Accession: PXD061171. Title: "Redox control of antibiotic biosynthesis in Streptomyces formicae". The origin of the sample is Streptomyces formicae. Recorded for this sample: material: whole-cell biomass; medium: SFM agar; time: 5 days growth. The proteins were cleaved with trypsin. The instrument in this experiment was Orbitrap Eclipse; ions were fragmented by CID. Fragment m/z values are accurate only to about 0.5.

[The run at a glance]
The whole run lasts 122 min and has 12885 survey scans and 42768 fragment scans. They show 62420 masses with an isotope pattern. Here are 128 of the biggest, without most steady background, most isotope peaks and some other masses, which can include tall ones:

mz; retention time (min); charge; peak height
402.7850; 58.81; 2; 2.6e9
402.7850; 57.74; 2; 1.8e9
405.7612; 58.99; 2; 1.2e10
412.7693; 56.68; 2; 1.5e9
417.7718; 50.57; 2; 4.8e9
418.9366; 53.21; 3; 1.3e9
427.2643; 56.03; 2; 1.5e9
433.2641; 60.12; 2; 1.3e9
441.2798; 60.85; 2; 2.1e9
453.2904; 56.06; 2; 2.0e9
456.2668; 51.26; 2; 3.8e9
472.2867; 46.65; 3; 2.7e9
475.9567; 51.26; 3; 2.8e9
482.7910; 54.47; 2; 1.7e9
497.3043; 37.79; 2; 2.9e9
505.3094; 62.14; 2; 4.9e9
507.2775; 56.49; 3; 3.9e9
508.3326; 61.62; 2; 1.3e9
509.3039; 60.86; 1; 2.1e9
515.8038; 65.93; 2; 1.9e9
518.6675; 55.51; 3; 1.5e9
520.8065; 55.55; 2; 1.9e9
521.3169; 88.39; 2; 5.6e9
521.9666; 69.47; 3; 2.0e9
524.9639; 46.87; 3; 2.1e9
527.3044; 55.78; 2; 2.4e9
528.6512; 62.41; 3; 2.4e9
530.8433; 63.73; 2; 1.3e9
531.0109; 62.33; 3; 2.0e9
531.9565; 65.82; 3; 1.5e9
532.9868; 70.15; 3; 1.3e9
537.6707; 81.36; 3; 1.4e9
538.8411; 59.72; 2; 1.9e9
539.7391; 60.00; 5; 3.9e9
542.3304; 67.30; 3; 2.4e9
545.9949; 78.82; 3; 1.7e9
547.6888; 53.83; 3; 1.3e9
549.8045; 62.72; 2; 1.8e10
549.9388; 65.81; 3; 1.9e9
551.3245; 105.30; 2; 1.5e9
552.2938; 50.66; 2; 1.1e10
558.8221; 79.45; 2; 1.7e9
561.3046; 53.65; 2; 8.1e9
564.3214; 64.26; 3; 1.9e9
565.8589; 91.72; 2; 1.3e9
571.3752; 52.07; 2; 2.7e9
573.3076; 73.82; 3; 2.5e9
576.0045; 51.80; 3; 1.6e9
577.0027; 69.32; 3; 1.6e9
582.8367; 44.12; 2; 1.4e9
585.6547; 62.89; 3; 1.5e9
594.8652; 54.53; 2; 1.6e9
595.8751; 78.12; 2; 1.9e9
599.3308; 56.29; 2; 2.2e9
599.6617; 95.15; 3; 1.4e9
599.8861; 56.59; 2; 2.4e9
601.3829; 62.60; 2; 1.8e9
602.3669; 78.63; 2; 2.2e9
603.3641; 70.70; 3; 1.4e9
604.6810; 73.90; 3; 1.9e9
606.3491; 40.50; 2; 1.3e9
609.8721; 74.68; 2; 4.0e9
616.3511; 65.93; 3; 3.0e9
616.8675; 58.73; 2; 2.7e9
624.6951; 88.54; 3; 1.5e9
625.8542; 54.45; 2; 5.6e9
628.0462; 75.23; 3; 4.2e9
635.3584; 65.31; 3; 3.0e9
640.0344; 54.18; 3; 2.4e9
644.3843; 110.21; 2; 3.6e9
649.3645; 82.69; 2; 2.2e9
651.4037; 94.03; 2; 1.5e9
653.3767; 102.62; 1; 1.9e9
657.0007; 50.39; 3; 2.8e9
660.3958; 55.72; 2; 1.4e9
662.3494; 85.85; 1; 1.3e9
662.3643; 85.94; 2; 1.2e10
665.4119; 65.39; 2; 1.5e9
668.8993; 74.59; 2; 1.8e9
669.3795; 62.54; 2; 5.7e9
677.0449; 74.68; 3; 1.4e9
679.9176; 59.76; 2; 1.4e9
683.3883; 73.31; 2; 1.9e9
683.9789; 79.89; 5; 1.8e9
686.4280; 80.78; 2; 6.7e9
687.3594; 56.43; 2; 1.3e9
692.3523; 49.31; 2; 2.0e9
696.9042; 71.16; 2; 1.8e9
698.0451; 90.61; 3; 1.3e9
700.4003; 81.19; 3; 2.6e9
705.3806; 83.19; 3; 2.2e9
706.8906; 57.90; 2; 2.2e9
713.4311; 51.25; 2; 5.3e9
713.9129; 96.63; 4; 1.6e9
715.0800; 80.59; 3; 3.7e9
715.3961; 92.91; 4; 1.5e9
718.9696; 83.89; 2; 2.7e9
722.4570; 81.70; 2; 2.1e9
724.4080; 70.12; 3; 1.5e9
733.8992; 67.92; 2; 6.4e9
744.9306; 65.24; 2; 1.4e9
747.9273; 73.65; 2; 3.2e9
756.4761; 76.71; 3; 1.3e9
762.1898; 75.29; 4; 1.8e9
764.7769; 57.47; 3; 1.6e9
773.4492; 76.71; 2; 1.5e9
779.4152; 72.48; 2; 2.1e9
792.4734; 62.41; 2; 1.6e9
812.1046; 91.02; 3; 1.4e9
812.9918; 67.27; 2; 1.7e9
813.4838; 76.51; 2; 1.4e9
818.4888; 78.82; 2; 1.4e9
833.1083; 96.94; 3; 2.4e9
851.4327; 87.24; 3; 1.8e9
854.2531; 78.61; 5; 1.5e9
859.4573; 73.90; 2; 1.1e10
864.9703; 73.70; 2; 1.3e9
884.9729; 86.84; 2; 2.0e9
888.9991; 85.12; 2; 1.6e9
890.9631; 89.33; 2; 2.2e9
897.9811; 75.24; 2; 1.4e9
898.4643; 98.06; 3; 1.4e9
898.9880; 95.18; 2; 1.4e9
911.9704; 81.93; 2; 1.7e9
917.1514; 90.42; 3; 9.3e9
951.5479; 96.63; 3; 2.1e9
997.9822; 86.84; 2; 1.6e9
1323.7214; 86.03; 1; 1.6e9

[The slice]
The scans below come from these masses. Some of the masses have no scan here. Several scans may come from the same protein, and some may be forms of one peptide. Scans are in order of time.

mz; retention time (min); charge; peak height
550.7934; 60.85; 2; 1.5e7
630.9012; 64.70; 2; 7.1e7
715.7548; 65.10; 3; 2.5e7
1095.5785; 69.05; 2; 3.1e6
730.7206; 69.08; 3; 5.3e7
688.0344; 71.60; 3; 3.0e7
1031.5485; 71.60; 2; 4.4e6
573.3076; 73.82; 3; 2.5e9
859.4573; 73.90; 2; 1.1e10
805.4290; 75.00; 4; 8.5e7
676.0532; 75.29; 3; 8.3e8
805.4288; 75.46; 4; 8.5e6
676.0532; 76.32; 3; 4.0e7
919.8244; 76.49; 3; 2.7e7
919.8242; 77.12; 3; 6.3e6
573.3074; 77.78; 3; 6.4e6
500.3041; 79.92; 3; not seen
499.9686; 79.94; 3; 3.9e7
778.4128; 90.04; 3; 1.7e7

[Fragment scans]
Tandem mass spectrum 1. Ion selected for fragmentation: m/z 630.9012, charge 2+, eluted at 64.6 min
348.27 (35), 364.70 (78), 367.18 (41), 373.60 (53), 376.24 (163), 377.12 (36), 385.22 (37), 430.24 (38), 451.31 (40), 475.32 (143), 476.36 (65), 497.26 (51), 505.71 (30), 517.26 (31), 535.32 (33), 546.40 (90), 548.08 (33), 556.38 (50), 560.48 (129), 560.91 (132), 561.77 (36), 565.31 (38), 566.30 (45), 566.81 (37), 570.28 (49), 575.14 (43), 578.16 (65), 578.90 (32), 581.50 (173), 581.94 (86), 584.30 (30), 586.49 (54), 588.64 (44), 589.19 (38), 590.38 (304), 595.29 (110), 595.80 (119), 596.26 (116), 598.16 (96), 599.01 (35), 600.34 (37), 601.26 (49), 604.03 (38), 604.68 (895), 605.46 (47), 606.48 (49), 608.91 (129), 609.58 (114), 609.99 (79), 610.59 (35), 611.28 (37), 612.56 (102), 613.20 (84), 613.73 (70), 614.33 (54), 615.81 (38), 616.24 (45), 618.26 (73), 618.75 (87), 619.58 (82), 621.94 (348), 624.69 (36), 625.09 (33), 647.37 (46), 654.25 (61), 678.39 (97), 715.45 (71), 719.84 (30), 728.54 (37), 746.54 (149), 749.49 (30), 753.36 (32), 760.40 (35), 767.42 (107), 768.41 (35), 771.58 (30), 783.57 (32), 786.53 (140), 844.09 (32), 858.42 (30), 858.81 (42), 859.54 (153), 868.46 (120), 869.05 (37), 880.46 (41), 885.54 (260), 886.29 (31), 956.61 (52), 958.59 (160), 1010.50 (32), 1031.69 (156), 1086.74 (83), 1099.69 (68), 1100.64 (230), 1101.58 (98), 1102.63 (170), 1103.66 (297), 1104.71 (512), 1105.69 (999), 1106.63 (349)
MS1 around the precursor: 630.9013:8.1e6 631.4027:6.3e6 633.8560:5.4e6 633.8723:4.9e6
Candidate peptides:
#1 [+304.2071]-AVATVLVQR, probability 99%
Labelled peaks: 348.27 -> a1; 376.24 -> b1; 377.12 -> b1 13C; 475.32 -> b2; 546.40 -> b3; 621.94 -> prec-H2O 2+; 647.37 -> b4; 715.45 -> y6; 728.54 -> b5-H2O; 746.54 -> b5; 786.53 -> y7; 859.54 -> b6; 885.54 -> y8; 958.59 -> b7; 1086.74 -> b8

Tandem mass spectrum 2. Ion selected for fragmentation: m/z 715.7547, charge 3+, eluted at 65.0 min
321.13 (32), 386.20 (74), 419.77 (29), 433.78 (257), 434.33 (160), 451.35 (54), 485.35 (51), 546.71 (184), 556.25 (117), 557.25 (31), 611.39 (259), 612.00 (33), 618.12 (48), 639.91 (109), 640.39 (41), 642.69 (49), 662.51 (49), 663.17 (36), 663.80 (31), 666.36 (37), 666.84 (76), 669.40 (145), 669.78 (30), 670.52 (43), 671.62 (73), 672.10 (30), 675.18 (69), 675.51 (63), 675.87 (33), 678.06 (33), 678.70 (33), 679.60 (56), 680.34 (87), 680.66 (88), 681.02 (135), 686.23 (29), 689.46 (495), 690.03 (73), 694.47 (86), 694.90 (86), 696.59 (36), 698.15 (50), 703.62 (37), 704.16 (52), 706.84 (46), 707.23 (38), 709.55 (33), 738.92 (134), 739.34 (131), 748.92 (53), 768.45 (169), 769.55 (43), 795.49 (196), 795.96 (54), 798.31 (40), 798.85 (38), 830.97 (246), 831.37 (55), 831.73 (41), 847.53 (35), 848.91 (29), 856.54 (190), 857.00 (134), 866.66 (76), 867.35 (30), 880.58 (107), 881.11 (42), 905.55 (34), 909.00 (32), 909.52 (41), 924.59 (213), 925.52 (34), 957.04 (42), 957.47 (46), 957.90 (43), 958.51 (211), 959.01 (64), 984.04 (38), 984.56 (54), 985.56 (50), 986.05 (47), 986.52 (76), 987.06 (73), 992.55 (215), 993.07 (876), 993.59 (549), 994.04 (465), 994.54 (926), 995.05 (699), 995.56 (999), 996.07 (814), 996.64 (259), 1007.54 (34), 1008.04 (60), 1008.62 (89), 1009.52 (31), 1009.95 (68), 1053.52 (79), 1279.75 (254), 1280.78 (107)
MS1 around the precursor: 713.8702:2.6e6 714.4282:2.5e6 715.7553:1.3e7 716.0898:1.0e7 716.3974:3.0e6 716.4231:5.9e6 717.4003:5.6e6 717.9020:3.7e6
Candidate peptides:
#1 [+304.2071]-EK[+304.2071]PQ[+0.9840]EGVVLAVGPGR, probability 95%
Labelled peaks: 386.20 -> y4; 433.78 -> b2 2+; 434.33 -> b1 or y9 2+; 485.35 -> y5; 546.71 -> b4 2+; 556.25 -> y6; 557.25 -> y6 13C; 611.39 -> b5 2+; 639.91 -> b6 2+; 669.40 -> y7; 680.34 -> b7-H2O 2+; 689.46 -> b7 2+; 738.92 -> b8 2+; 768.45 -> y8; 769.55 -> y8 13C; 795.49 -> b9 2+; 830.97 -> b10 2+; 856.54 -> y14 2+; 866.66 -> b2; 880.58 -> b11 2+; 909.00 -> b12 2+; 924.59 -> y10; 925.52 -> y10 13C; 986.05 -> b14 2+; 1053.52 -> y11; 1279.75 -> y13; 1280.78 -> y13 13C

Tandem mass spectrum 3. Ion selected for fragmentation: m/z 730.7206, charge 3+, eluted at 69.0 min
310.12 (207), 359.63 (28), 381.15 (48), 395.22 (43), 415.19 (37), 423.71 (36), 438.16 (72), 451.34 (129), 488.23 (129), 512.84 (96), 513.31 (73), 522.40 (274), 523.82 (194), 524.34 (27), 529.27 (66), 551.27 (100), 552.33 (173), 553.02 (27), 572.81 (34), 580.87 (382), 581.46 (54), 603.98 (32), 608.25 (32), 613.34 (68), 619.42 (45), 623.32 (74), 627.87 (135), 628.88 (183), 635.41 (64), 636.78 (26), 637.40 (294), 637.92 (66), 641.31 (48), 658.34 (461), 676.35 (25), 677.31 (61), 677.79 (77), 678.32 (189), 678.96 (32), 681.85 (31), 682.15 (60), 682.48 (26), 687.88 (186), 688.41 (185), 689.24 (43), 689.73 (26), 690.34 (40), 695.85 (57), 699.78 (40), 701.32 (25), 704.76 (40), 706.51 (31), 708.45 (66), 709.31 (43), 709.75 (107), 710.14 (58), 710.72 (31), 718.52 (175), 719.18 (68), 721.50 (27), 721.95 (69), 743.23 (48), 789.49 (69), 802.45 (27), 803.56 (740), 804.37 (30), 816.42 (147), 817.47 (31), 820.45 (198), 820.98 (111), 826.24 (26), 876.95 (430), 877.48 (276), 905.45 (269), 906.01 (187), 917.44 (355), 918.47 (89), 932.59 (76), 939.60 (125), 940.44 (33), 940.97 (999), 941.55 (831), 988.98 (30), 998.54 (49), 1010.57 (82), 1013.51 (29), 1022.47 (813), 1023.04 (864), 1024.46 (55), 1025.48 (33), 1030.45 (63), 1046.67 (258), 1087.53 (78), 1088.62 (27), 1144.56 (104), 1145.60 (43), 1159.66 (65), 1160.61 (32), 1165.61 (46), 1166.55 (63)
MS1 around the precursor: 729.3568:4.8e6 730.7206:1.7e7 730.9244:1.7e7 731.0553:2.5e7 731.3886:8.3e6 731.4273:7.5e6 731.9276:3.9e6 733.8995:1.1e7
Candidate peptides:
#1 [+304.2071]-TNVVAGEAGGITQHIGAYQ, probability 99%
Labelled peaks: 310.12 -> y2; 381.15 -> y3; 438.16 -> y4; 523.82 -> b8 2+; 551.27 -> y5; 552.33 -> b9 2+; 580.87 -> b10 2+; 619.42 -> b3; 637.40 -> b11 2+; 687.88 -> b12 2+; 688.41 -> y6; 689.24 -> y6 13C; 718.52 -> b4; 789.49 -> b5; 816.42 -> y7; 817.47 -> y7 13C; 820.45 -> b14 2+; 876.95 -> b15 2+; 905.45 -> b16 2+; 917.44 -> y8; 918.47 -> y8 13C; 940.97 -> b17 2+; 1023.04 -> b18 2+; 1030.45 -> y9; 1046.67 -> b8; 1087.53 -> y10; 1088.62 -> y10 13C; 1144.56 -> y11; 1145.60 -> y11 13C

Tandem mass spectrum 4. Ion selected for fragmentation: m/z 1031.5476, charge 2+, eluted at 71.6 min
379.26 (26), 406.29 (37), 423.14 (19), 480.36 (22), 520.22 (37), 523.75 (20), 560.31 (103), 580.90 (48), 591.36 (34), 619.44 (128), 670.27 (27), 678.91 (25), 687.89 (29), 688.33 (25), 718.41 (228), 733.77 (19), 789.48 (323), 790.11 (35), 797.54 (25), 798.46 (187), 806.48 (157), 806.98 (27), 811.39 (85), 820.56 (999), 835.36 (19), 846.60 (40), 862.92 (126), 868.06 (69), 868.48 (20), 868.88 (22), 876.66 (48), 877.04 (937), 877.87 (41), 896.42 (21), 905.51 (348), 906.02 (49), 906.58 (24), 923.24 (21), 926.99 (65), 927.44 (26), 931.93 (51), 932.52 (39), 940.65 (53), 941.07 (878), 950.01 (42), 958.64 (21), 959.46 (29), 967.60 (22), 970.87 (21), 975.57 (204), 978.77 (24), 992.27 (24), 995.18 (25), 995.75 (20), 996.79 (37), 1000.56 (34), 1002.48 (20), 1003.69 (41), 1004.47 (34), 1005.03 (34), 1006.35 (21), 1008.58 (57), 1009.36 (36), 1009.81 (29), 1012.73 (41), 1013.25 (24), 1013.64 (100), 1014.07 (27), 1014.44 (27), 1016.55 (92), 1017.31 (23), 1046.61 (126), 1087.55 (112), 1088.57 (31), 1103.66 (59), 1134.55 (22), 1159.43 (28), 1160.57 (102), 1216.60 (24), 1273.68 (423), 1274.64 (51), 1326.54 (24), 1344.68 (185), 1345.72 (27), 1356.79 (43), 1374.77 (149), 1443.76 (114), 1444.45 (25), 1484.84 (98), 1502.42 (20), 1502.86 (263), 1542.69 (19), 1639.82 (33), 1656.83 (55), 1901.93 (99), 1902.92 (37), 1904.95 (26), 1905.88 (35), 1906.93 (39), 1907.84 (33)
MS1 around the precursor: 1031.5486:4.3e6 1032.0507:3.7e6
Against scan 3, the neutral mass is about 128.06 Da lighter. Recurring here: scan 3's b3, b4, b8, b14 2+, b15 2+, b16 2+ and b17 2+. Shifted by that mass: that scan's y5 to 423.14 (y4 here), y6 to 560.31 (y5 here), y7 to 688.33 (y6 here), y10 to 959.46 (y9 here), y11 to 1016.55 (y10 here).
Candidate peptides:
#1 [+304.2071]-TNVVAGEAGGITQHIGAY, probability 99%
Labelled peaks: 406.29 -> b1; 423.14 -> y4; 480.36 -> y9 2+; 520.22 -> b2; 560.31 -> y5; 591.36 -> a3; 619.44 -> b3; 670.27 -> y6-H2O; 688.33 -> y6; 718.41 -> b4; 789.48 -> b5 or y7; 820.56 -> b14 2+; 846.60 -> b6; 877.04 -> b15 2+; 905.51 -> b16 2+; 941.07 -> b17 2+; 958.64 -> b7-NH3; 959.46 -> y9; 975.57 -> b7; 1016.55 -> y10; 1046.61 -> b8; 1087.55 -> y11; 1088.57 -> y11 13C; 1103.66 -> b9; 1160.57 -> b10; 1216.60 -> y12; 1273.68 -> y13; 1274.64 -> y13 13C; 1344.68 -> y14; 1345.72 -> y14 13C; 1356.79 -> b12-H2O; 1374.77 -> b12; 1443.76 -> y15; 1484.84 -> b13-H2O; 1502.86 -> b13; 1656.83 -> y17

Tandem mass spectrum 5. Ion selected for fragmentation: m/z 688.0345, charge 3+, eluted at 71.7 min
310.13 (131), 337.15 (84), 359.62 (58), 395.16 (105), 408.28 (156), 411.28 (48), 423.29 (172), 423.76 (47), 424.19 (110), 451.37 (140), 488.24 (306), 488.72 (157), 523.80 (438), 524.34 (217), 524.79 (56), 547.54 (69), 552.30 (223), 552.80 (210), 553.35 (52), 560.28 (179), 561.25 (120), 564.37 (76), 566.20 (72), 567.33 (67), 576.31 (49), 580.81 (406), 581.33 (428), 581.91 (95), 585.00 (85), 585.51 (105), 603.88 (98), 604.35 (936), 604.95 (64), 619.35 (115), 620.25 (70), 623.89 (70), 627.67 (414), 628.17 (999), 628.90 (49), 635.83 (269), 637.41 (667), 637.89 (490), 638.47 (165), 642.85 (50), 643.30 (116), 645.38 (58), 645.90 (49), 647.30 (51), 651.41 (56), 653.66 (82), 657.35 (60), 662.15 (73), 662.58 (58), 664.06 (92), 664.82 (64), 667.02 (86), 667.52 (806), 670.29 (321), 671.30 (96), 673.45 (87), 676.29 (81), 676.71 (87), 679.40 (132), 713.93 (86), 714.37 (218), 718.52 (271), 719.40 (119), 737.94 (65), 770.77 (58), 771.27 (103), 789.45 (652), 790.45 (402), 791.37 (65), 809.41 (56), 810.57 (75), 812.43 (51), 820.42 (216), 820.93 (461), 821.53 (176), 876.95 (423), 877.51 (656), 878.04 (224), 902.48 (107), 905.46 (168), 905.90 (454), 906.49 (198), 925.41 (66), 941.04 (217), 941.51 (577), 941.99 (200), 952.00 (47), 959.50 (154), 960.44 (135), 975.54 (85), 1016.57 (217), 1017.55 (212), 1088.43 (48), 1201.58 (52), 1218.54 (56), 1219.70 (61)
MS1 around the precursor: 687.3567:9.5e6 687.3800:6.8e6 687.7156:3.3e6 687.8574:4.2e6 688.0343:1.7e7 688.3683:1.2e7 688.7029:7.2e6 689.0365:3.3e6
Same neutral mass as scan 4, in a different charge state and at about the same time. The peaks in common include scan 4's b14 2+, b15 2+, b16 2+, b17 2+, y4, y5, y9 and y10.
Candidate peptides:
#1 [+304.2071]-TNVVAGEAGGITQHIGAY, probability 99%
Labelled peaks: 310.13 -> y3; 423.29 -> y4; 552.30 -> b9 2+; 560.28 -> y5; 580.81 -> b10 2+; 619.35 -> b3; 637.41 -> y13 2+ or b11 2+; 670.29 -> y6-H2O; 671.30 -> y6-H2O 13C; 718.52 -> b4; 719.40 -> b4 13C; 789.45 -> y7; 790.45 -> y7 13C; 820.93 -> b14 2+; 876.95 -> b15 2+; 902.48 -> y8; 905.90 -> b16 2+; 941.51 -> b17 2+; 959.50 -> y9; 975.54 -> b7; 1016.57 -> y10

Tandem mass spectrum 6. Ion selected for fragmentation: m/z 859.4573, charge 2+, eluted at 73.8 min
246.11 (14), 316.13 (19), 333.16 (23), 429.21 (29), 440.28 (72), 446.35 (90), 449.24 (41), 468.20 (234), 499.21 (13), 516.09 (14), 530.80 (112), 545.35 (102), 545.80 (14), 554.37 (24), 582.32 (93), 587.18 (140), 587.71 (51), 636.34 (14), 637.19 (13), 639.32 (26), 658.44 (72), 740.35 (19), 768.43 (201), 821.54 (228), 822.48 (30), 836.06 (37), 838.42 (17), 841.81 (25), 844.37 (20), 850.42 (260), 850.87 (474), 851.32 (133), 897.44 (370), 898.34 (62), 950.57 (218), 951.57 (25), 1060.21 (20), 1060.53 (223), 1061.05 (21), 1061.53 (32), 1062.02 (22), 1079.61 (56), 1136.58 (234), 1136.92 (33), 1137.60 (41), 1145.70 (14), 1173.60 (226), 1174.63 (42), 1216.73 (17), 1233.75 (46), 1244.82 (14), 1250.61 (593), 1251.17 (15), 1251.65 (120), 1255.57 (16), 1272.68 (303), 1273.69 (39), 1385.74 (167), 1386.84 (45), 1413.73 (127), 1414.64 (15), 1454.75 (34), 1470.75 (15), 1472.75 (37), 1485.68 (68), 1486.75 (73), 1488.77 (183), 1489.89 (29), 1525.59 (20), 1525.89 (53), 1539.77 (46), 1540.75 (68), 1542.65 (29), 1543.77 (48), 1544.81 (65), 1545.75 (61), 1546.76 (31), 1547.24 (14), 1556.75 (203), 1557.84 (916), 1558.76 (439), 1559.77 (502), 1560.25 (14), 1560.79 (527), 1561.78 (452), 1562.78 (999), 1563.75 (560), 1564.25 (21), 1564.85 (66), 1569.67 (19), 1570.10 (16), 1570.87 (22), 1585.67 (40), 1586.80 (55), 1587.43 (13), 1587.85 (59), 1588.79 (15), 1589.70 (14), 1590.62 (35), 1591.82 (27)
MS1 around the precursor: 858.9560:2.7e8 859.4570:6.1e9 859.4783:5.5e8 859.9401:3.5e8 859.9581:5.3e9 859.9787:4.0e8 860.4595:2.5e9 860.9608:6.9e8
Candidate peptides:
#1 [+304.2071]-YNGEEYLVLSAR, probability 99%
Labelled peaks: 333.16 -> y3; 429.21 -> y4-NH3; 440.28 -> a1; 446.35 -> y4; 468.20 -> b1; 545.35 -> y5; 554.37 -> a2; 582.32 -> b2; 639.32 -> b3; 658.44 -> y6; 768.43 -> b4; 821.54 -> y7; 822.48 -> y7 13C; 850.87 -> prec-H2O 2+; 897.44 -> b5; 898.34 -> b5 13C; 950.57 -> y8; 951.57 -> y8 13C; 1060.53 -> b6; 1079.61 -> y9; 1136.58 -> y10; 1173.60 -> b7; 1174.63 -> b7 13C; 1250.61 -> y11; 1272.68 -> b8; 1273.69 -> b8 13C; 1385.74 -> b9; 1386.84 -> b9 13C; 1454.75 -> b10-H2O; 1472.75 -> b10; 1525.89 -> b11-H2O; 1543.77 -> b11

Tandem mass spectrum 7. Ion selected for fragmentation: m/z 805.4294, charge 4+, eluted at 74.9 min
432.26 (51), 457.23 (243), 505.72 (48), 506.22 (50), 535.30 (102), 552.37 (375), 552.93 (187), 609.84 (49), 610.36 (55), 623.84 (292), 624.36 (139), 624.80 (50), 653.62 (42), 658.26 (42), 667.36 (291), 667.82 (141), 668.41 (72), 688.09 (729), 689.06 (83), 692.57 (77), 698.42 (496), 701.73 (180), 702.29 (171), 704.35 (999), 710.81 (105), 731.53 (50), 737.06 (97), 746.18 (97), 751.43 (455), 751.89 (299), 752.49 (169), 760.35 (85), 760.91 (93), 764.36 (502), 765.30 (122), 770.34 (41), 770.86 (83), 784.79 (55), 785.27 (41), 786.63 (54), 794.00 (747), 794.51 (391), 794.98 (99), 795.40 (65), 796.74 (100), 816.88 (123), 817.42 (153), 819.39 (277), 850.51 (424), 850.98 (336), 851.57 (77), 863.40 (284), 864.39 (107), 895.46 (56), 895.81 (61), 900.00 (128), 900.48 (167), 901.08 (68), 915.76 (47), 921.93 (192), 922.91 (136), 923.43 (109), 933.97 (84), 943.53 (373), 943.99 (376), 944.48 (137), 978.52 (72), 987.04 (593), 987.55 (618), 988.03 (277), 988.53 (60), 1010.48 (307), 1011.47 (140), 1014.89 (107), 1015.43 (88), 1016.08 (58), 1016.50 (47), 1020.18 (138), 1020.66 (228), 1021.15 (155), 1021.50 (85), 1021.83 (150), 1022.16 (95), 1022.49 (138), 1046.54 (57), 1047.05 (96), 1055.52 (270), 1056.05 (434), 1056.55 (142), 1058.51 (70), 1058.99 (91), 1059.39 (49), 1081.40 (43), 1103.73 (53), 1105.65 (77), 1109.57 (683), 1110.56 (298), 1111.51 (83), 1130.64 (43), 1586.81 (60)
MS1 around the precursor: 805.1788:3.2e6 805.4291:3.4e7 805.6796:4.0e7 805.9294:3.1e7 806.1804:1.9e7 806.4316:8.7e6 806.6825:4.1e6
Candidate peptides:
#1 [+304.2071]-DDGGDVFVHSSVLPDGVDTLK[+304.2071]PGQR, probability 99%
Labelled peaks: 457.23 -> y4; 535.30 -> b2; 552.37 -> y7 2+; 609.84 -> y8 2+; 667.36 -> b10 2+; 688.09 -> y10 2+; 704.35 -> y17 3+; 710.81 -> b11 2+; 751.43 -> b12-H2O 2+; 760.35 -> b12 2+; 764.36 -> b5; 765.30 -> b5 13C; 794.00 -> y12 2+; 816.88 -> b13 2+; 819.39 -> y20 3+; 850.51 -> y13 2+; 863.40 -> b6; 864.39 -> b6 13C; 900.48 -> y14 2+; 923.43 -> b15 2+; 933.97 -> y24 3+; 943.99 -> y15 2+; 987.55 -> y16 2+; 1010.48 -> b7; 1011.47 -> b7 13C; 1046.54 -> y17-H2O 2+; 1056.05 -> y17 2+; 1058.99 -> b18 2+; 1103.73 -> y7; 1109.57 -> b8; 1110.56 -> b8 13C; 1586.81 -> y12

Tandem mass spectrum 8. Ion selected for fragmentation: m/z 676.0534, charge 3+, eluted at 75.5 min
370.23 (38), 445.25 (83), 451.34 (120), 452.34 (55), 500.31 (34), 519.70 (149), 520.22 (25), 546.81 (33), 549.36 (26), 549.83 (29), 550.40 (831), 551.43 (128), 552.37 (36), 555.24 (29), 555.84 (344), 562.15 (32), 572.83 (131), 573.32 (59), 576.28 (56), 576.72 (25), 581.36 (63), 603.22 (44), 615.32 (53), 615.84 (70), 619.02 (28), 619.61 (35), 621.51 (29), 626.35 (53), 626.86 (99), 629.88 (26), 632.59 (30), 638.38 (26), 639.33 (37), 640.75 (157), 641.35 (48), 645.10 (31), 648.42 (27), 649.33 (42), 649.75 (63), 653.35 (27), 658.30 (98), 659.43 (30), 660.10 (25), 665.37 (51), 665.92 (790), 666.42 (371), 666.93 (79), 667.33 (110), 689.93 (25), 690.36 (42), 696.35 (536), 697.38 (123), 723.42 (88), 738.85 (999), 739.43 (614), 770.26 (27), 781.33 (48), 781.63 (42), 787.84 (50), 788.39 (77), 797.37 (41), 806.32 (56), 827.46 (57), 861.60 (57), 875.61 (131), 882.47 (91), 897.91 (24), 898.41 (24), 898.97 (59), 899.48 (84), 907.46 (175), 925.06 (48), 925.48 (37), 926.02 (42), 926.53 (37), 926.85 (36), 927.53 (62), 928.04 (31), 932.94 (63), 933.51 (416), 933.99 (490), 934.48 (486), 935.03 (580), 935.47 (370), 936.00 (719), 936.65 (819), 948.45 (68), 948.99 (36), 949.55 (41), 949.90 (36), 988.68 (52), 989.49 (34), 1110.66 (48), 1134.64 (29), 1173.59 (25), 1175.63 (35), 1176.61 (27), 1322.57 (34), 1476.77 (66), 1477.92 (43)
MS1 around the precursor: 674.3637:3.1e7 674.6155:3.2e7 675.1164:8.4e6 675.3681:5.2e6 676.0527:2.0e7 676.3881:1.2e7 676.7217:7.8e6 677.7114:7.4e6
Candidate peptides:
#1 [+304.2071]-FEN[+0.9840]GERLPLDVK[+304.2071], probability 99%
Labelled peaks: 451.34 -> y1; 519.70 -> b6 2+; 550.40 -> y2; 551.43 -> y2 13C; 572.83 -> y7 2+; 581.36 -> b2; 665.37 -> y3; 665.92 -> y9 2+; 696.35 -> b3; 697.38 -> b3 13C; 723.42 -> y10 2+; 738.85 -> b10 2+; 875.61 -> y5; 882.47 -> b5; 988.68 -> y6; 989.49 -> y6 13C; 1476.77 -> b10; 1477.92 -> b10 13C

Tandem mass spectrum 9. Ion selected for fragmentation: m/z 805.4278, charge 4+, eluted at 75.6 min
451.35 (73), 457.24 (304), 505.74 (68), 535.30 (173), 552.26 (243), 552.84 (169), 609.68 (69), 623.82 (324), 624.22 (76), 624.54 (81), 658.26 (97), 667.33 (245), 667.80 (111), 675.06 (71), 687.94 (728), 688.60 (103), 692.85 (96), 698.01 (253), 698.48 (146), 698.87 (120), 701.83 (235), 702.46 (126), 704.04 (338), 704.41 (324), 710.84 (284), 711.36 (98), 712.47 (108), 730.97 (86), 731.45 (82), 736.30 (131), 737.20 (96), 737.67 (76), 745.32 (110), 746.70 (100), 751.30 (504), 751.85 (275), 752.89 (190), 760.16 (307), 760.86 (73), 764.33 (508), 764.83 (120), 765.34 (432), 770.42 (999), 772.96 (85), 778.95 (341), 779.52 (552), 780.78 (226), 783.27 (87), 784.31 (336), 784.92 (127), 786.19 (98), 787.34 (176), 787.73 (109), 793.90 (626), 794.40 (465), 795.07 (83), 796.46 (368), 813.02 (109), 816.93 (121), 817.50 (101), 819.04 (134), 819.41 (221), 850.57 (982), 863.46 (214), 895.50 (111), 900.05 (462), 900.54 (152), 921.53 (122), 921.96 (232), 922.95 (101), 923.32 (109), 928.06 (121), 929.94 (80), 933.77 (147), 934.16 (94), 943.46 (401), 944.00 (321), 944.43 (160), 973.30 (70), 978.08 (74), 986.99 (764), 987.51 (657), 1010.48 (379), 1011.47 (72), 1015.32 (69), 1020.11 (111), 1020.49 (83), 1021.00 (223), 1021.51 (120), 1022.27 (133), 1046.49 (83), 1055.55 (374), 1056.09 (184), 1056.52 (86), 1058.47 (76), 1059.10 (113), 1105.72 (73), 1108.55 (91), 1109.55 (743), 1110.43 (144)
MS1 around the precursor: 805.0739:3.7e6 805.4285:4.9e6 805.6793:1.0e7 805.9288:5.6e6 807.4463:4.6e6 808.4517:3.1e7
The same precursor as scan 7. Shared peaks include scan 7's b7, b8, b13 2+, y4, y12 2+, y13 2+, y14 2+ and y17 3+.
Candidate peptides:
#1 [+304.2071]-DDGGDVFVHSSVLPDGVDTLK[+304.2071]PGQR, probability 99%
Labelled peaks: 457.24 -> y4; 535.30 -> b2; 623.82 -> b9 2+; 704.41 -> y17 3+; 764.33 -> b5; 793.90 -> y12 2+; 816.93 -> b13 2+; 850.57 -> y13 2+; 863.46 -> b6; 900.05 -> y14 2+; 943.46 -> y15 2+; 978.08 -> y16-H2O 2+; 986.99 -> y16 2+; 1010.48 -> b7; 1011.47 -> b7 13C; 1055.55 -> y17 2+; 1058.47 -> b18 2+; 1109.55 -> b8; 1110.43 -> b8 13C

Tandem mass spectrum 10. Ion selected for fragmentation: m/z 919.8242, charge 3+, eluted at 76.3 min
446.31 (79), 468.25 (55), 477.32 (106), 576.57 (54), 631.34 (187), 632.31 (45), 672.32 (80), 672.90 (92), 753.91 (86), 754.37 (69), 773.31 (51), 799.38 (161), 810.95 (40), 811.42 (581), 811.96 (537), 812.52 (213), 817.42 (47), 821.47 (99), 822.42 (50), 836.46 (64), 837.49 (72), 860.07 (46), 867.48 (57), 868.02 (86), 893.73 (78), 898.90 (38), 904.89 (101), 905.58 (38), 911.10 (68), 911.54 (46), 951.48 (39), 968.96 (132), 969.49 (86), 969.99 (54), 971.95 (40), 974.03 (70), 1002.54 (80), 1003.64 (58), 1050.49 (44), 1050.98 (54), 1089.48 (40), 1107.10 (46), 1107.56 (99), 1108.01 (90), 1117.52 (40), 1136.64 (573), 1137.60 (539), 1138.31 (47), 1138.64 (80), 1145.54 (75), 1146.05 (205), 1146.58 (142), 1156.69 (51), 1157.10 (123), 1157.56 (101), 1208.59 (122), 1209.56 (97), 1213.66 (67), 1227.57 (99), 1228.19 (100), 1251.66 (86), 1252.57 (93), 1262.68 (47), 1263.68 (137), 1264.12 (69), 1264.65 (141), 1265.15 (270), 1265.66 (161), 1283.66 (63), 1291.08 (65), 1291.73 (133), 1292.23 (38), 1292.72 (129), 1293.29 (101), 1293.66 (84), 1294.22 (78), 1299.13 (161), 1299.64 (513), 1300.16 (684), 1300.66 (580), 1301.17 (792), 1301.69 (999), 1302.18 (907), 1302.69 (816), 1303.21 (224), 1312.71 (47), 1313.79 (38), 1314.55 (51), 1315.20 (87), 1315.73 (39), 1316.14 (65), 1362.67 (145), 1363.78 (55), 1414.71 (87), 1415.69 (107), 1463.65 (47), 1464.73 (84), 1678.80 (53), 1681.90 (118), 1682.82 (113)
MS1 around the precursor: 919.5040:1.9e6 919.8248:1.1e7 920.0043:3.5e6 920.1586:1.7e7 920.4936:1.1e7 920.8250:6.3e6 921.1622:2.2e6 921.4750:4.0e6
Against scan 6, the neutral mass is about 1039.55 Da heavier. Recurring here: scan 6's b1, y4, y7 and y10. Shifted by that mass: scan 6's b3 to 1678.80 (b10 here).
Candidate peptides:
#1 [+304.2071]-YGGTEVK[+304.2071]YN[+0.9840]GEEYLVLSAR, probability 90%
Labelled peaks: 446.31 -> y4; 468.25 -> b1; 753.91 -> b8 2+; 811.42 -> b9 2+; 821.47 -> y7; 822.42 -> y7 13C; 904.89 -> b11 2+; 911.54 -> b6; 968.96 -> b12 2+; 1050.49 -> b13 2+; 1107.56 -> b14 2+; 1136.64 -> y10; 1146.05 -> y18 2+; 1156.69 -> b15 2+; 1251.66 -> y11; 1414.71 -> y12; 1678.80 -> b10

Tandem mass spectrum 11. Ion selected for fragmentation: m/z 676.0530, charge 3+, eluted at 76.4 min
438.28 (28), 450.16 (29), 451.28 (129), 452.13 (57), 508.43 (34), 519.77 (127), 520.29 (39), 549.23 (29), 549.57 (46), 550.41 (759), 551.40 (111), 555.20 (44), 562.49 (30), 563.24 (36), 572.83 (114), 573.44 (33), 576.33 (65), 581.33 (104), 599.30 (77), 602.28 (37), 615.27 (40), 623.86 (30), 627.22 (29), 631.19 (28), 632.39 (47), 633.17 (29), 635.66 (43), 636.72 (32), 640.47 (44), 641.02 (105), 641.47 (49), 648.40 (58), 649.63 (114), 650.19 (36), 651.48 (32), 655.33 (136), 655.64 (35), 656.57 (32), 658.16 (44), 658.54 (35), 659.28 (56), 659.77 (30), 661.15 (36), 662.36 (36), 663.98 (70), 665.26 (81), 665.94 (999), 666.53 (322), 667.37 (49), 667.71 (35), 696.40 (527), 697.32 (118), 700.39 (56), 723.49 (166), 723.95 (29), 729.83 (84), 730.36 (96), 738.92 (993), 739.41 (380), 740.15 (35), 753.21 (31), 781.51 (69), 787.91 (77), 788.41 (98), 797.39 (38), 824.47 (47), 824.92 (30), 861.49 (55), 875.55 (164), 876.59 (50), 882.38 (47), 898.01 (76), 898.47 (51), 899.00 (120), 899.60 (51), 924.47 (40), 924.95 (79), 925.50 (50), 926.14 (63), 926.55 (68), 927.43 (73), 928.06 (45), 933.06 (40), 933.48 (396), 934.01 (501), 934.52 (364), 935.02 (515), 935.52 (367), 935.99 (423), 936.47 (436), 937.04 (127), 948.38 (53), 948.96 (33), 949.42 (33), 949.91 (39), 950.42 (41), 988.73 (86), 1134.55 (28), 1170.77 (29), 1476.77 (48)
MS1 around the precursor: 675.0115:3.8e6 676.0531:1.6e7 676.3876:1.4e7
Same precursor as scan 8. Shared peaks include that scan's y1, y2, y3, y5, y6, y7 2+, y9 2+ and y10 2+.
Candidate peptides:
#1 [+304.2071]-FEN[+0.9840]GERLPLDVK[+304.2071], probability 99%
Labelled peaks: 451.28 -> y1; 519.77 -> b6 2+; 550.41 -> y2; 551.40 -> y2 13C; 572.83 -> y7 2+; 576.33 -> b7 2+; 581.33 -> b2; 665.26 -> y3; 665.94 -> y9 2+; 696.40 -> b3; 697.32 -> b3 13C; 723.49 -> y10 2+; 729.83 -> b10-H2O 2+; 738.92 -> b10 2+; 788.41 -> b11 2+ or y11 2+; 875.55 -> y5; 876.59 -> y5 13C; 882.38 -> b5; 988.73 -> y6; 1476.77 -> b10

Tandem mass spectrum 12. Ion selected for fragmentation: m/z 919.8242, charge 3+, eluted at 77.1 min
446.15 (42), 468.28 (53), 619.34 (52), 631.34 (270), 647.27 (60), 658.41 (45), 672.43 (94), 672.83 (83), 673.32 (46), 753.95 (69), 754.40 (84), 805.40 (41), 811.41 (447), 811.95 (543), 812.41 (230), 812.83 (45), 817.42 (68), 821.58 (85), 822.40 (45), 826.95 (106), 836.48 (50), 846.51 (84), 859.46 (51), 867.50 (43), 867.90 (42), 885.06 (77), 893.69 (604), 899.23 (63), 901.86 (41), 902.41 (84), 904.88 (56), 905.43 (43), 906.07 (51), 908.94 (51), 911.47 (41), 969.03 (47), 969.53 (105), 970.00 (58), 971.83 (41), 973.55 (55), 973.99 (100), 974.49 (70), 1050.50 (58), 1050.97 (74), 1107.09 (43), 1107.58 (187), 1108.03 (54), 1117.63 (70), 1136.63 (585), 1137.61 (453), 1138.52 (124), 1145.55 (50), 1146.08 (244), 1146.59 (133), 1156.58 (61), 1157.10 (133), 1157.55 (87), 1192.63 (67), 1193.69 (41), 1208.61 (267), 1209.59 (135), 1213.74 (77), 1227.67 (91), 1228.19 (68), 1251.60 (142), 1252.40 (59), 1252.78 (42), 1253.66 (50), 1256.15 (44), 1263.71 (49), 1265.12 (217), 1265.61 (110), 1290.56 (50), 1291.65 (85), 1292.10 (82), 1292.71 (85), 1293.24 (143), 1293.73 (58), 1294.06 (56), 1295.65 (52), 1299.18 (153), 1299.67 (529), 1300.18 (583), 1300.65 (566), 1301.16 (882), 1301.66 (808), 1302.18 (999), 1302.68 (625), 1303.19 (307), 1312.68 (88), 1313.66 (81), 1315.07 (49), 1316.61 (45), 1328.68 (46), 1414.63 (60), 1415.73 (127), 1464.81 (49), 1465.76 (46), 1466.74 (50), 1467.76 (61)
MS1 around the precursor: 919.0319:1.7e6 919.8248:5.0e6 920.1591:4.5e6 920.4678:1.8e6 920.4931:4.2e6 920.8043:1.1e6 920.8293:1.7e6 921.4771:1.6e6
Same precursor as scan 10. Shared peaks include that scan's b14 2+, b15 2+, y4, y7, y10, y11, y12 and y18 2+.
Candidate peptides:
#1 [+304.2071]-YGGTEVK[+304.2071]YN[+0.9840]GEEYLVLSAR, probability 98%
Labelled peaks: 446.15 -> y4; 468.28 -> b1; 658.41 -> y6; 672.43 -> b7 2+; 754.40 -> b8 2+; 811.41 -> b9 2+; 821.58 -> y7; 822.40 -> y7 13C; 911.47 -> b6; 969.03 -> b12 2+; 973.99 -> y14 2+; 1050.50 -> b13 2+; 1107.09 -> b14 2+; 1136.63 -> y10; 1137.61 -> y10 13C; 1146.08 -> y18 2+; 1157.10 -> b15 2+; 1251.60 -> y11; 1292.10 -> b18 2+; 1414.63 -> y12

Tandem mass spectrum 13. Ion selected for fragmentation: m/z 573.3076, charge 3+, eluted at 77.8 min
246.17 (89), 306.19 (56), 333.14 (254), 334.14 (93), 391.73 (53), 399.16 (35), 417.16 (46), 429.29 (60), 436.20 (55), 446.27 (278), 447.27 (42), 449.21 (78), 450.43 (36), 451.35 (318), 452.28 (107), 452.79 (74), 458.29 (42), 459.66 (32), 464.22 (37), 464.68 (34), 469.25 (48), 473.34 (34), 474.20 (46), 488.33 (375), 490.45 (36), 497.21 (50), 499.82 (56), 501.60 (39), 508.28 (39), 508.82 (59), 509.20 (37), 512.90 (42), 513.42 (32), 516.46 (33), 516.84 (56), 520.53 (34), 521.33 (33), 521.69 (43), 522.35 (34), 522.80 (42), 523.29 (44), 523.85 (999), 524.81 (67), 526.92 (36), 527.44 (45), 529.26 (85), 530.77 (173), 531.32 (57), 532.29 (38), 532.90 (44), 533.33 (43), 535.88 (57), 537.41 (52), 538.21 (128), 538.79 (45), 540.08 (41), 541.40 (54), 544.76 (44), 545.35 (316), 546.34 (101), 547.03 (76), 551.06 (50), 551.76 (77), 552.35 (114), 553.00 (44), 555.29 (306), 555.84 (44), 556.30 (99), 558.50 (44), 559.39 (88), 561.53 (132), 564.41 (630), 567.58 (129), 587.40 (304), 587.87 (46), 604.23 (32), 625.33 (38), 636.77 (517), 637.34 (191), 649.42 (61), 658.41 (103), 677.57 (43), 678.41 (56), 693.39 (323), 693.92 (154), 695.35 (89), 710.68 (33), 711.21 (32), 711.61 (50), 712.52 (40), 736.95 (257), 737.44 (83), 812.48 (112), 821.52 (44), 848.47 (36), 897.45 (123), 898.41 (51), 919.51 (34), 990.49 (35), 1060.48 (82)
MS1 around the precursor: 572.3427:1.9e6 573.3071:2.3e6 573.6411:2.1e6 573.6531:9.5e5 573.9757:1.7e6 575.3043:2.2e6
Same neutral mass as scan 6, in a different charge state, but 4 min later. Recurring here: that scan's b5, b6, y3, y4, y5, y6 and y7.
Candidate peptides:
#1 [+304.2071]-YNGEEYLVLSAR, probability 99%
Labelled peaks: 246.17 -> y2; 333.14 -> y3; 429.29 -> y4-NH3; 446.27 -> y4; 447.27 -> y4 13C; 530.77 -> b6 2+; 545.35 -> y5; 546.34 -> y5 13C; 564.41 -> b2-H2O; 567.58 -> prec-H2O 3+; 587.40 -> b7 2+; 636.77 -> b8 2+; 658.41 -> y6; 693.39 -> b9 2+; 736.95 -> b10 2+; 821.52 -> y7; 897.45 -> b5; 898.41 -> b5 13C; 1060.48 -> b6

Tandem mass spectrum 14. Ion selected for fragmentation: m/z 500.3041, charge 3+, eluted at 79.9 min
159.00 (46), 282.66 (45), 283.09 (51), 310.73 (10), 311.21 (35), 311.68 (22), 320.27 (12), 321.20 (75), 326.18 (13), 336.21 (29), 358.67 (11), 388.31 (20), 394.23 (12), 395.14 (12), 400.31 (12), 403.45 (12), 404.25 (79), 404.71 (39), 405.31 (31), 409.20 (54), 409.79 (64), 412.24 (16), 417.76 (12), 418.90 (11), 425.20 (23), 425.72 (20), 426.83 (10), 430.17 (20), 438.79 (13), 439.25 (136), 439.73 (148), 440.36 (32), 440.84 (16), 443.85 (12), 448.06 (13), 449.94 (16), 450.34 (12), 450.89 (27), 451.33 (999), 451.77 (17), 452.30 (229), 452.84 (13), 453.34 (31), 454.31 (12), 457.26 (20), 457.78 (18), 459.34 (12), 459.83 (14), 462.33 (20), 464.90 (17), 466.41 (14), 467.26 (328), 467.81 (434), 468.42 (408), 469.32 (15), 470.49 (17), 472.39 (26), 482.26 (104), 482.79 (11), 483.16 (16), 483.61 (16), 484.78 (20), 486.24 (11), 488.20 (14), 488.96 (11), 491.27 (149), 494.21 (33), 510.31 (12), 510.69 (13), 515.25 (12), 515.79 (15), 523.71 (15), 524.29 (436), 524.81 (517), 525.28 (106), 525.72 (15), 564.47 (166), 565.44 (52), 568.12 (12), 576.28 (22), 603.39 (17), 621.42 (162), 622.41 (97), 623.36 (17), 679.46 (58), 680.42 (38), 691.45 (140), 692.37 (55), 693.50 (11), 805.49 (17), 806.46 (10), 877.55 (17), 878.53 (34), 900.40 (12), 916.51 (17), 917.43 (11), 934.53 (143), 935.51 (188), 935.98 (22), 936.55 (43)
Candidate peptides:
#1 [+304.2071]-QMQLELK[+304.2071] at M+1, probability 60%
#2 [+304.2071]-MAPSSVGIK[+304.2071] at M+1, probability 10%
Labelled peaks under the best match: 451.33 -> y1; 467.81 -> y5 2+ or b5 2+; 524.29 -> b6 2+; 564.47 -> y2; 565.44 -> y2 13C; 934.53 -> b5 or y5

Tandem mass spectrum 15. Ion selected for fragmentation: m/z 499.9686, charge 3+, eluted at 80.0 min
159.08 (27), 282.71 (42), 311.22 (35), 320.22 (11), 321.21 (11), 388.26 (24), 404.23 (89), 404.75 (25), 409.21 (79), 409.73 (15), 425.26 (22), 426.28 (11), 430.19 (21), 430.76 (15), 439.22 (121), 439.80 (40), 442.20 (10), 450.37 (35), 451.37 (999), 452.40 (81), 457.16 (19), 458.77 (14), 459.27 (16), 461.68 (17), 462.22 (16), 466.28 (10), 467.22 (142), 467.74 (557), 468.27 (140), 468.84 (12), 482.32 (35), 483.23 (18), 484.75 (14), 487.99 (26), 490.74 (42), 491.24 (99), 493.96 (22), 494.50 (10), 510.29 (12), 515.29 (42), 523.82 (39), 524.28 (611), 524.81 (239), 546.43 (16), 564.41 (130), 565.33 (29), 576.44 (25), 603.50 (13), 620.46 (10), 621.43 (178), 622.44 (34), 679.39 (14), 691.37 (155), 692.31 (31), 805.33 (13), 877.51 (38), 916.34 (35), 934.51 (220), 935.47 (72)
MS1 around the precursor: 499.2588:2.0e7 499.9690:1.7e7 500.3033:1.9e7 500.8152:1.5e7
Candidate peptides:
#1 [+304.2071]-QMQLELK[+304.2071], probability 25%
#2 [+304.2071]-MAPSSVGIK[+304.2071], probability 20%
Labelled peaks under the best match: 404.23 -> y4 2+; 451.37 -> y1; 452.40 -> y1 13C; 467.74 -> b5 2+ or y5 2+; 515.29 -> b6-H2O 2+; 524.28 -> b6 2+; 564.41 -> y2; 565.33 -> y2 13C; 934.51 -> b5 or y5

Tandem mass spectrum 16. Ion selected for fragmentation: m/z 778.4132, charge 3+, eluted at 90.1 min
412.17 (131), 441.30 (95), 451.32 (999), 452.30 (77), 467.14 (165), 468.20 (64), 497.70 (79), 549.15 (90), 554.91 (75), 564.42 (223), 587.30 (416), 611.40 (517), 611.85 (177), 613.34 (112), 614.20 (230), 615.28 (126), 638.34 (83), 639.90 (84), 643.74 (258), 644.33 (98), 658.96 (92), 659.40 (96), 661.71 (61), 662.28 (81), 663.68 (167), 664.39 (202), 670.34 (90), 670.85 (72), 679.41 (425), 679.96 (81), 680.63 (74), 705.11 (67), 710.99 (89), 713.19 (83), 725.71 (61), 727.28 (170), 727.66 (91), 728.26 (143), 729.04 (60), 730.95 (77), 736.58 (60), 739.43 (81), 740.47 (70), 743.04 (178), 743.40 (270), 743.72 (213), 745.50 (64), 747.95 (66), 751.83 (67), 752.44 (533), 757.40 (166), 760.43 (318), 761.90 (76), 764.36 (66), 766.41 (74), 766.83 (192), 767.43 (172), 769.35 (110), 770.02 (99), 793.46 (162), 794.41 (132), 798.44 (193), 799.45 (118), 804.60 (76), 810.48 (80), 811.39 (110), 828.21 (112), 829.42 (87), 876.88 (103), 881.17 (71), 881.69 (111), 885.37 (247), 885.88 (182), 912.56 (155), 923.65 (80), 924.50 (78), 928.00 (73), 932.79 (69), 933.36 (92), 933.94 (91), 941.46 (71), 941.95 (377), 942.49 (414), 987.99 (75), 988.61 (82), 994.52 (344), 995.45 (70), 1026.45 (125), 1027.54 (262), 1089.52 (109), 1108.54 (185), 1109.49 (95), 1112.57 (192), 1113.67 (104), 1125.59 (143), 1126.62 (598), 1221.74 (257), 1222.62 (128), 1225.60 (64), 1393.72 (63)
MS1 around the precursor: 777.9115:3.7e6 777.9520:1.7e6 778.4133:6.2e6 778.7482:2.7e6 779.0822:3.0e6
Candidate peptides:
#1 [+304.2071]-EGFEGGINLGNFN[+0.9840]DIK[+304.2071], probability 85%
#2 [+304.2071]-EGFEGGINLGN[+0.9840]FNDIK[+304.2071], probability 15%
Labelled peaks under the best match: 451.32 -> y1; 452.30 -> y1 13C; 554.91 -> b8 2+; 564.42 -> y2; 611.40 -> b9 2+; 613.34 -> y8 2+; 638.34 -> b3; 639.90 -> b10 2+; 670.34 -> y9 2+; 679.41 -> y3; 739.43 -> a4; 767.43 -> b4; 885.37 -> b14 2+; 941.95 -> b15 2+; 994.52 -> b7; 995.45 -> b7 13C; 1108.54 -> b8; 1109.49 -> b8 13C; 1112.57 -> y7; 1113.67 -> y7 13C; 1221.74 -> b9; 1222.62 -> b9 13C; 1225.60 -> y8

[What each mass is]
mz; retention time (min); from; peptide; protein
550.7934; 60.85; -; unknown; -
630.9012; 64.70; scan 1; [+304.2071]-AVATVLVQR; infB
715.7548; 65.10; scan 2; [+304.2071]-EK[+304.2071]PQ[+0.9840]EGVVLAVGPGR; groES
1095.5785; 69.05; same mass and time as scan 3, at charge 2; [+304.2071]-TNVVAGEAGGITQHIGAYQ; infB
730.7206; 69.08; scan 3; [+304.2071]-TNVVAGEAGGITQHIGAYQ; infB
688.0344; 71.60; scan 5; [+304.2071]-TNVVAGEAGGITQHIGAY; infB
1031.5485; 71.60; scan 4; [+304.2071]-TNVVAGEAGGITQHIGAY; infB
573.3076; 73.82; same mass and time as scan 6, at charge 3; [+304.2071]-YNGEEYLVLSAR; groES
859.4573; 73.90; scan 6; [+304.2071]-YNGEEYLVLSAR; groES
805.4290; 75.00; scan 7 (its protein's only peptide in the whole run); [+304.2071]-DDGGDVFVHSSVLPDGVDTLK[+304.2071]PGQR; Cold shock protein CspC (A0A291QAW4) (rests on one peptide)
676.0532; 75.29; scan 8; [+304.2071]-FEN[+0.9840]GERLPLDVK[+304.2071]; groES
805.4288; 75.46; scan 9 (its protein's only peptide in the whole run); [+304.2071]-DDGGDVFVHSSVLPDGVDTLK[+304.2071]PGQR; Cold shock protein CspC (A0A291QAW4) (rests on one peptide)
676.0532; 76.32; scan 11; [+304.2071]-FEN[+0.9840]GERLPLDVK[+304.2071]; groES
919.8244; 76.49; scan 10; [+304.2071]-YGGTEVK[+304.2071]YN[+0.9840]GEEYLVLSAR; groES
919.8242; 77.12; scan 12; [+304.2071]-YGGTEVK[+304.2071]YN[+0.9840]GEEYLVLSAR; groES
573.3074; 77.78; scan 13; [+304.2071]-YNGEEYLVLSAR; groES
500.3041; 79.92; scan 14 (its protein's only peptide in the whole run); [+304.2071]-QMQLELK[+304.2071] at M+1 (uncertain); potA, if the peptide is right (rests on one peptide)
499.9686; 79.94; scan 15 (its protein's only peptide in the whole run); [+304.2071]-QMQLELK[+304.2071] (only a guess); potA, if the peptide is right (rests on one peptide)
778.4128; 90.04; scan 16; [+304.2071]-EGFEGGINLGNFN[+0.9840]DIK[+304.2071] (site uncertain); infB

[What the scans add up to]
- Scans 1, 3, 4, 5 and 16: 4 peptides of Translation initiation factor IF-2 (infB, A0A291QGN2). These scans cover residues 131-149, 302-310 and 582-597 of its 613 residues.
- Scans 2, 6, 8, 10, 11, 12 and 13: 4 peptides of Co-chaperonin GroES (groES, A0A291QE72). These scans cover residues 40-66 and 76-94 of its 102 residues.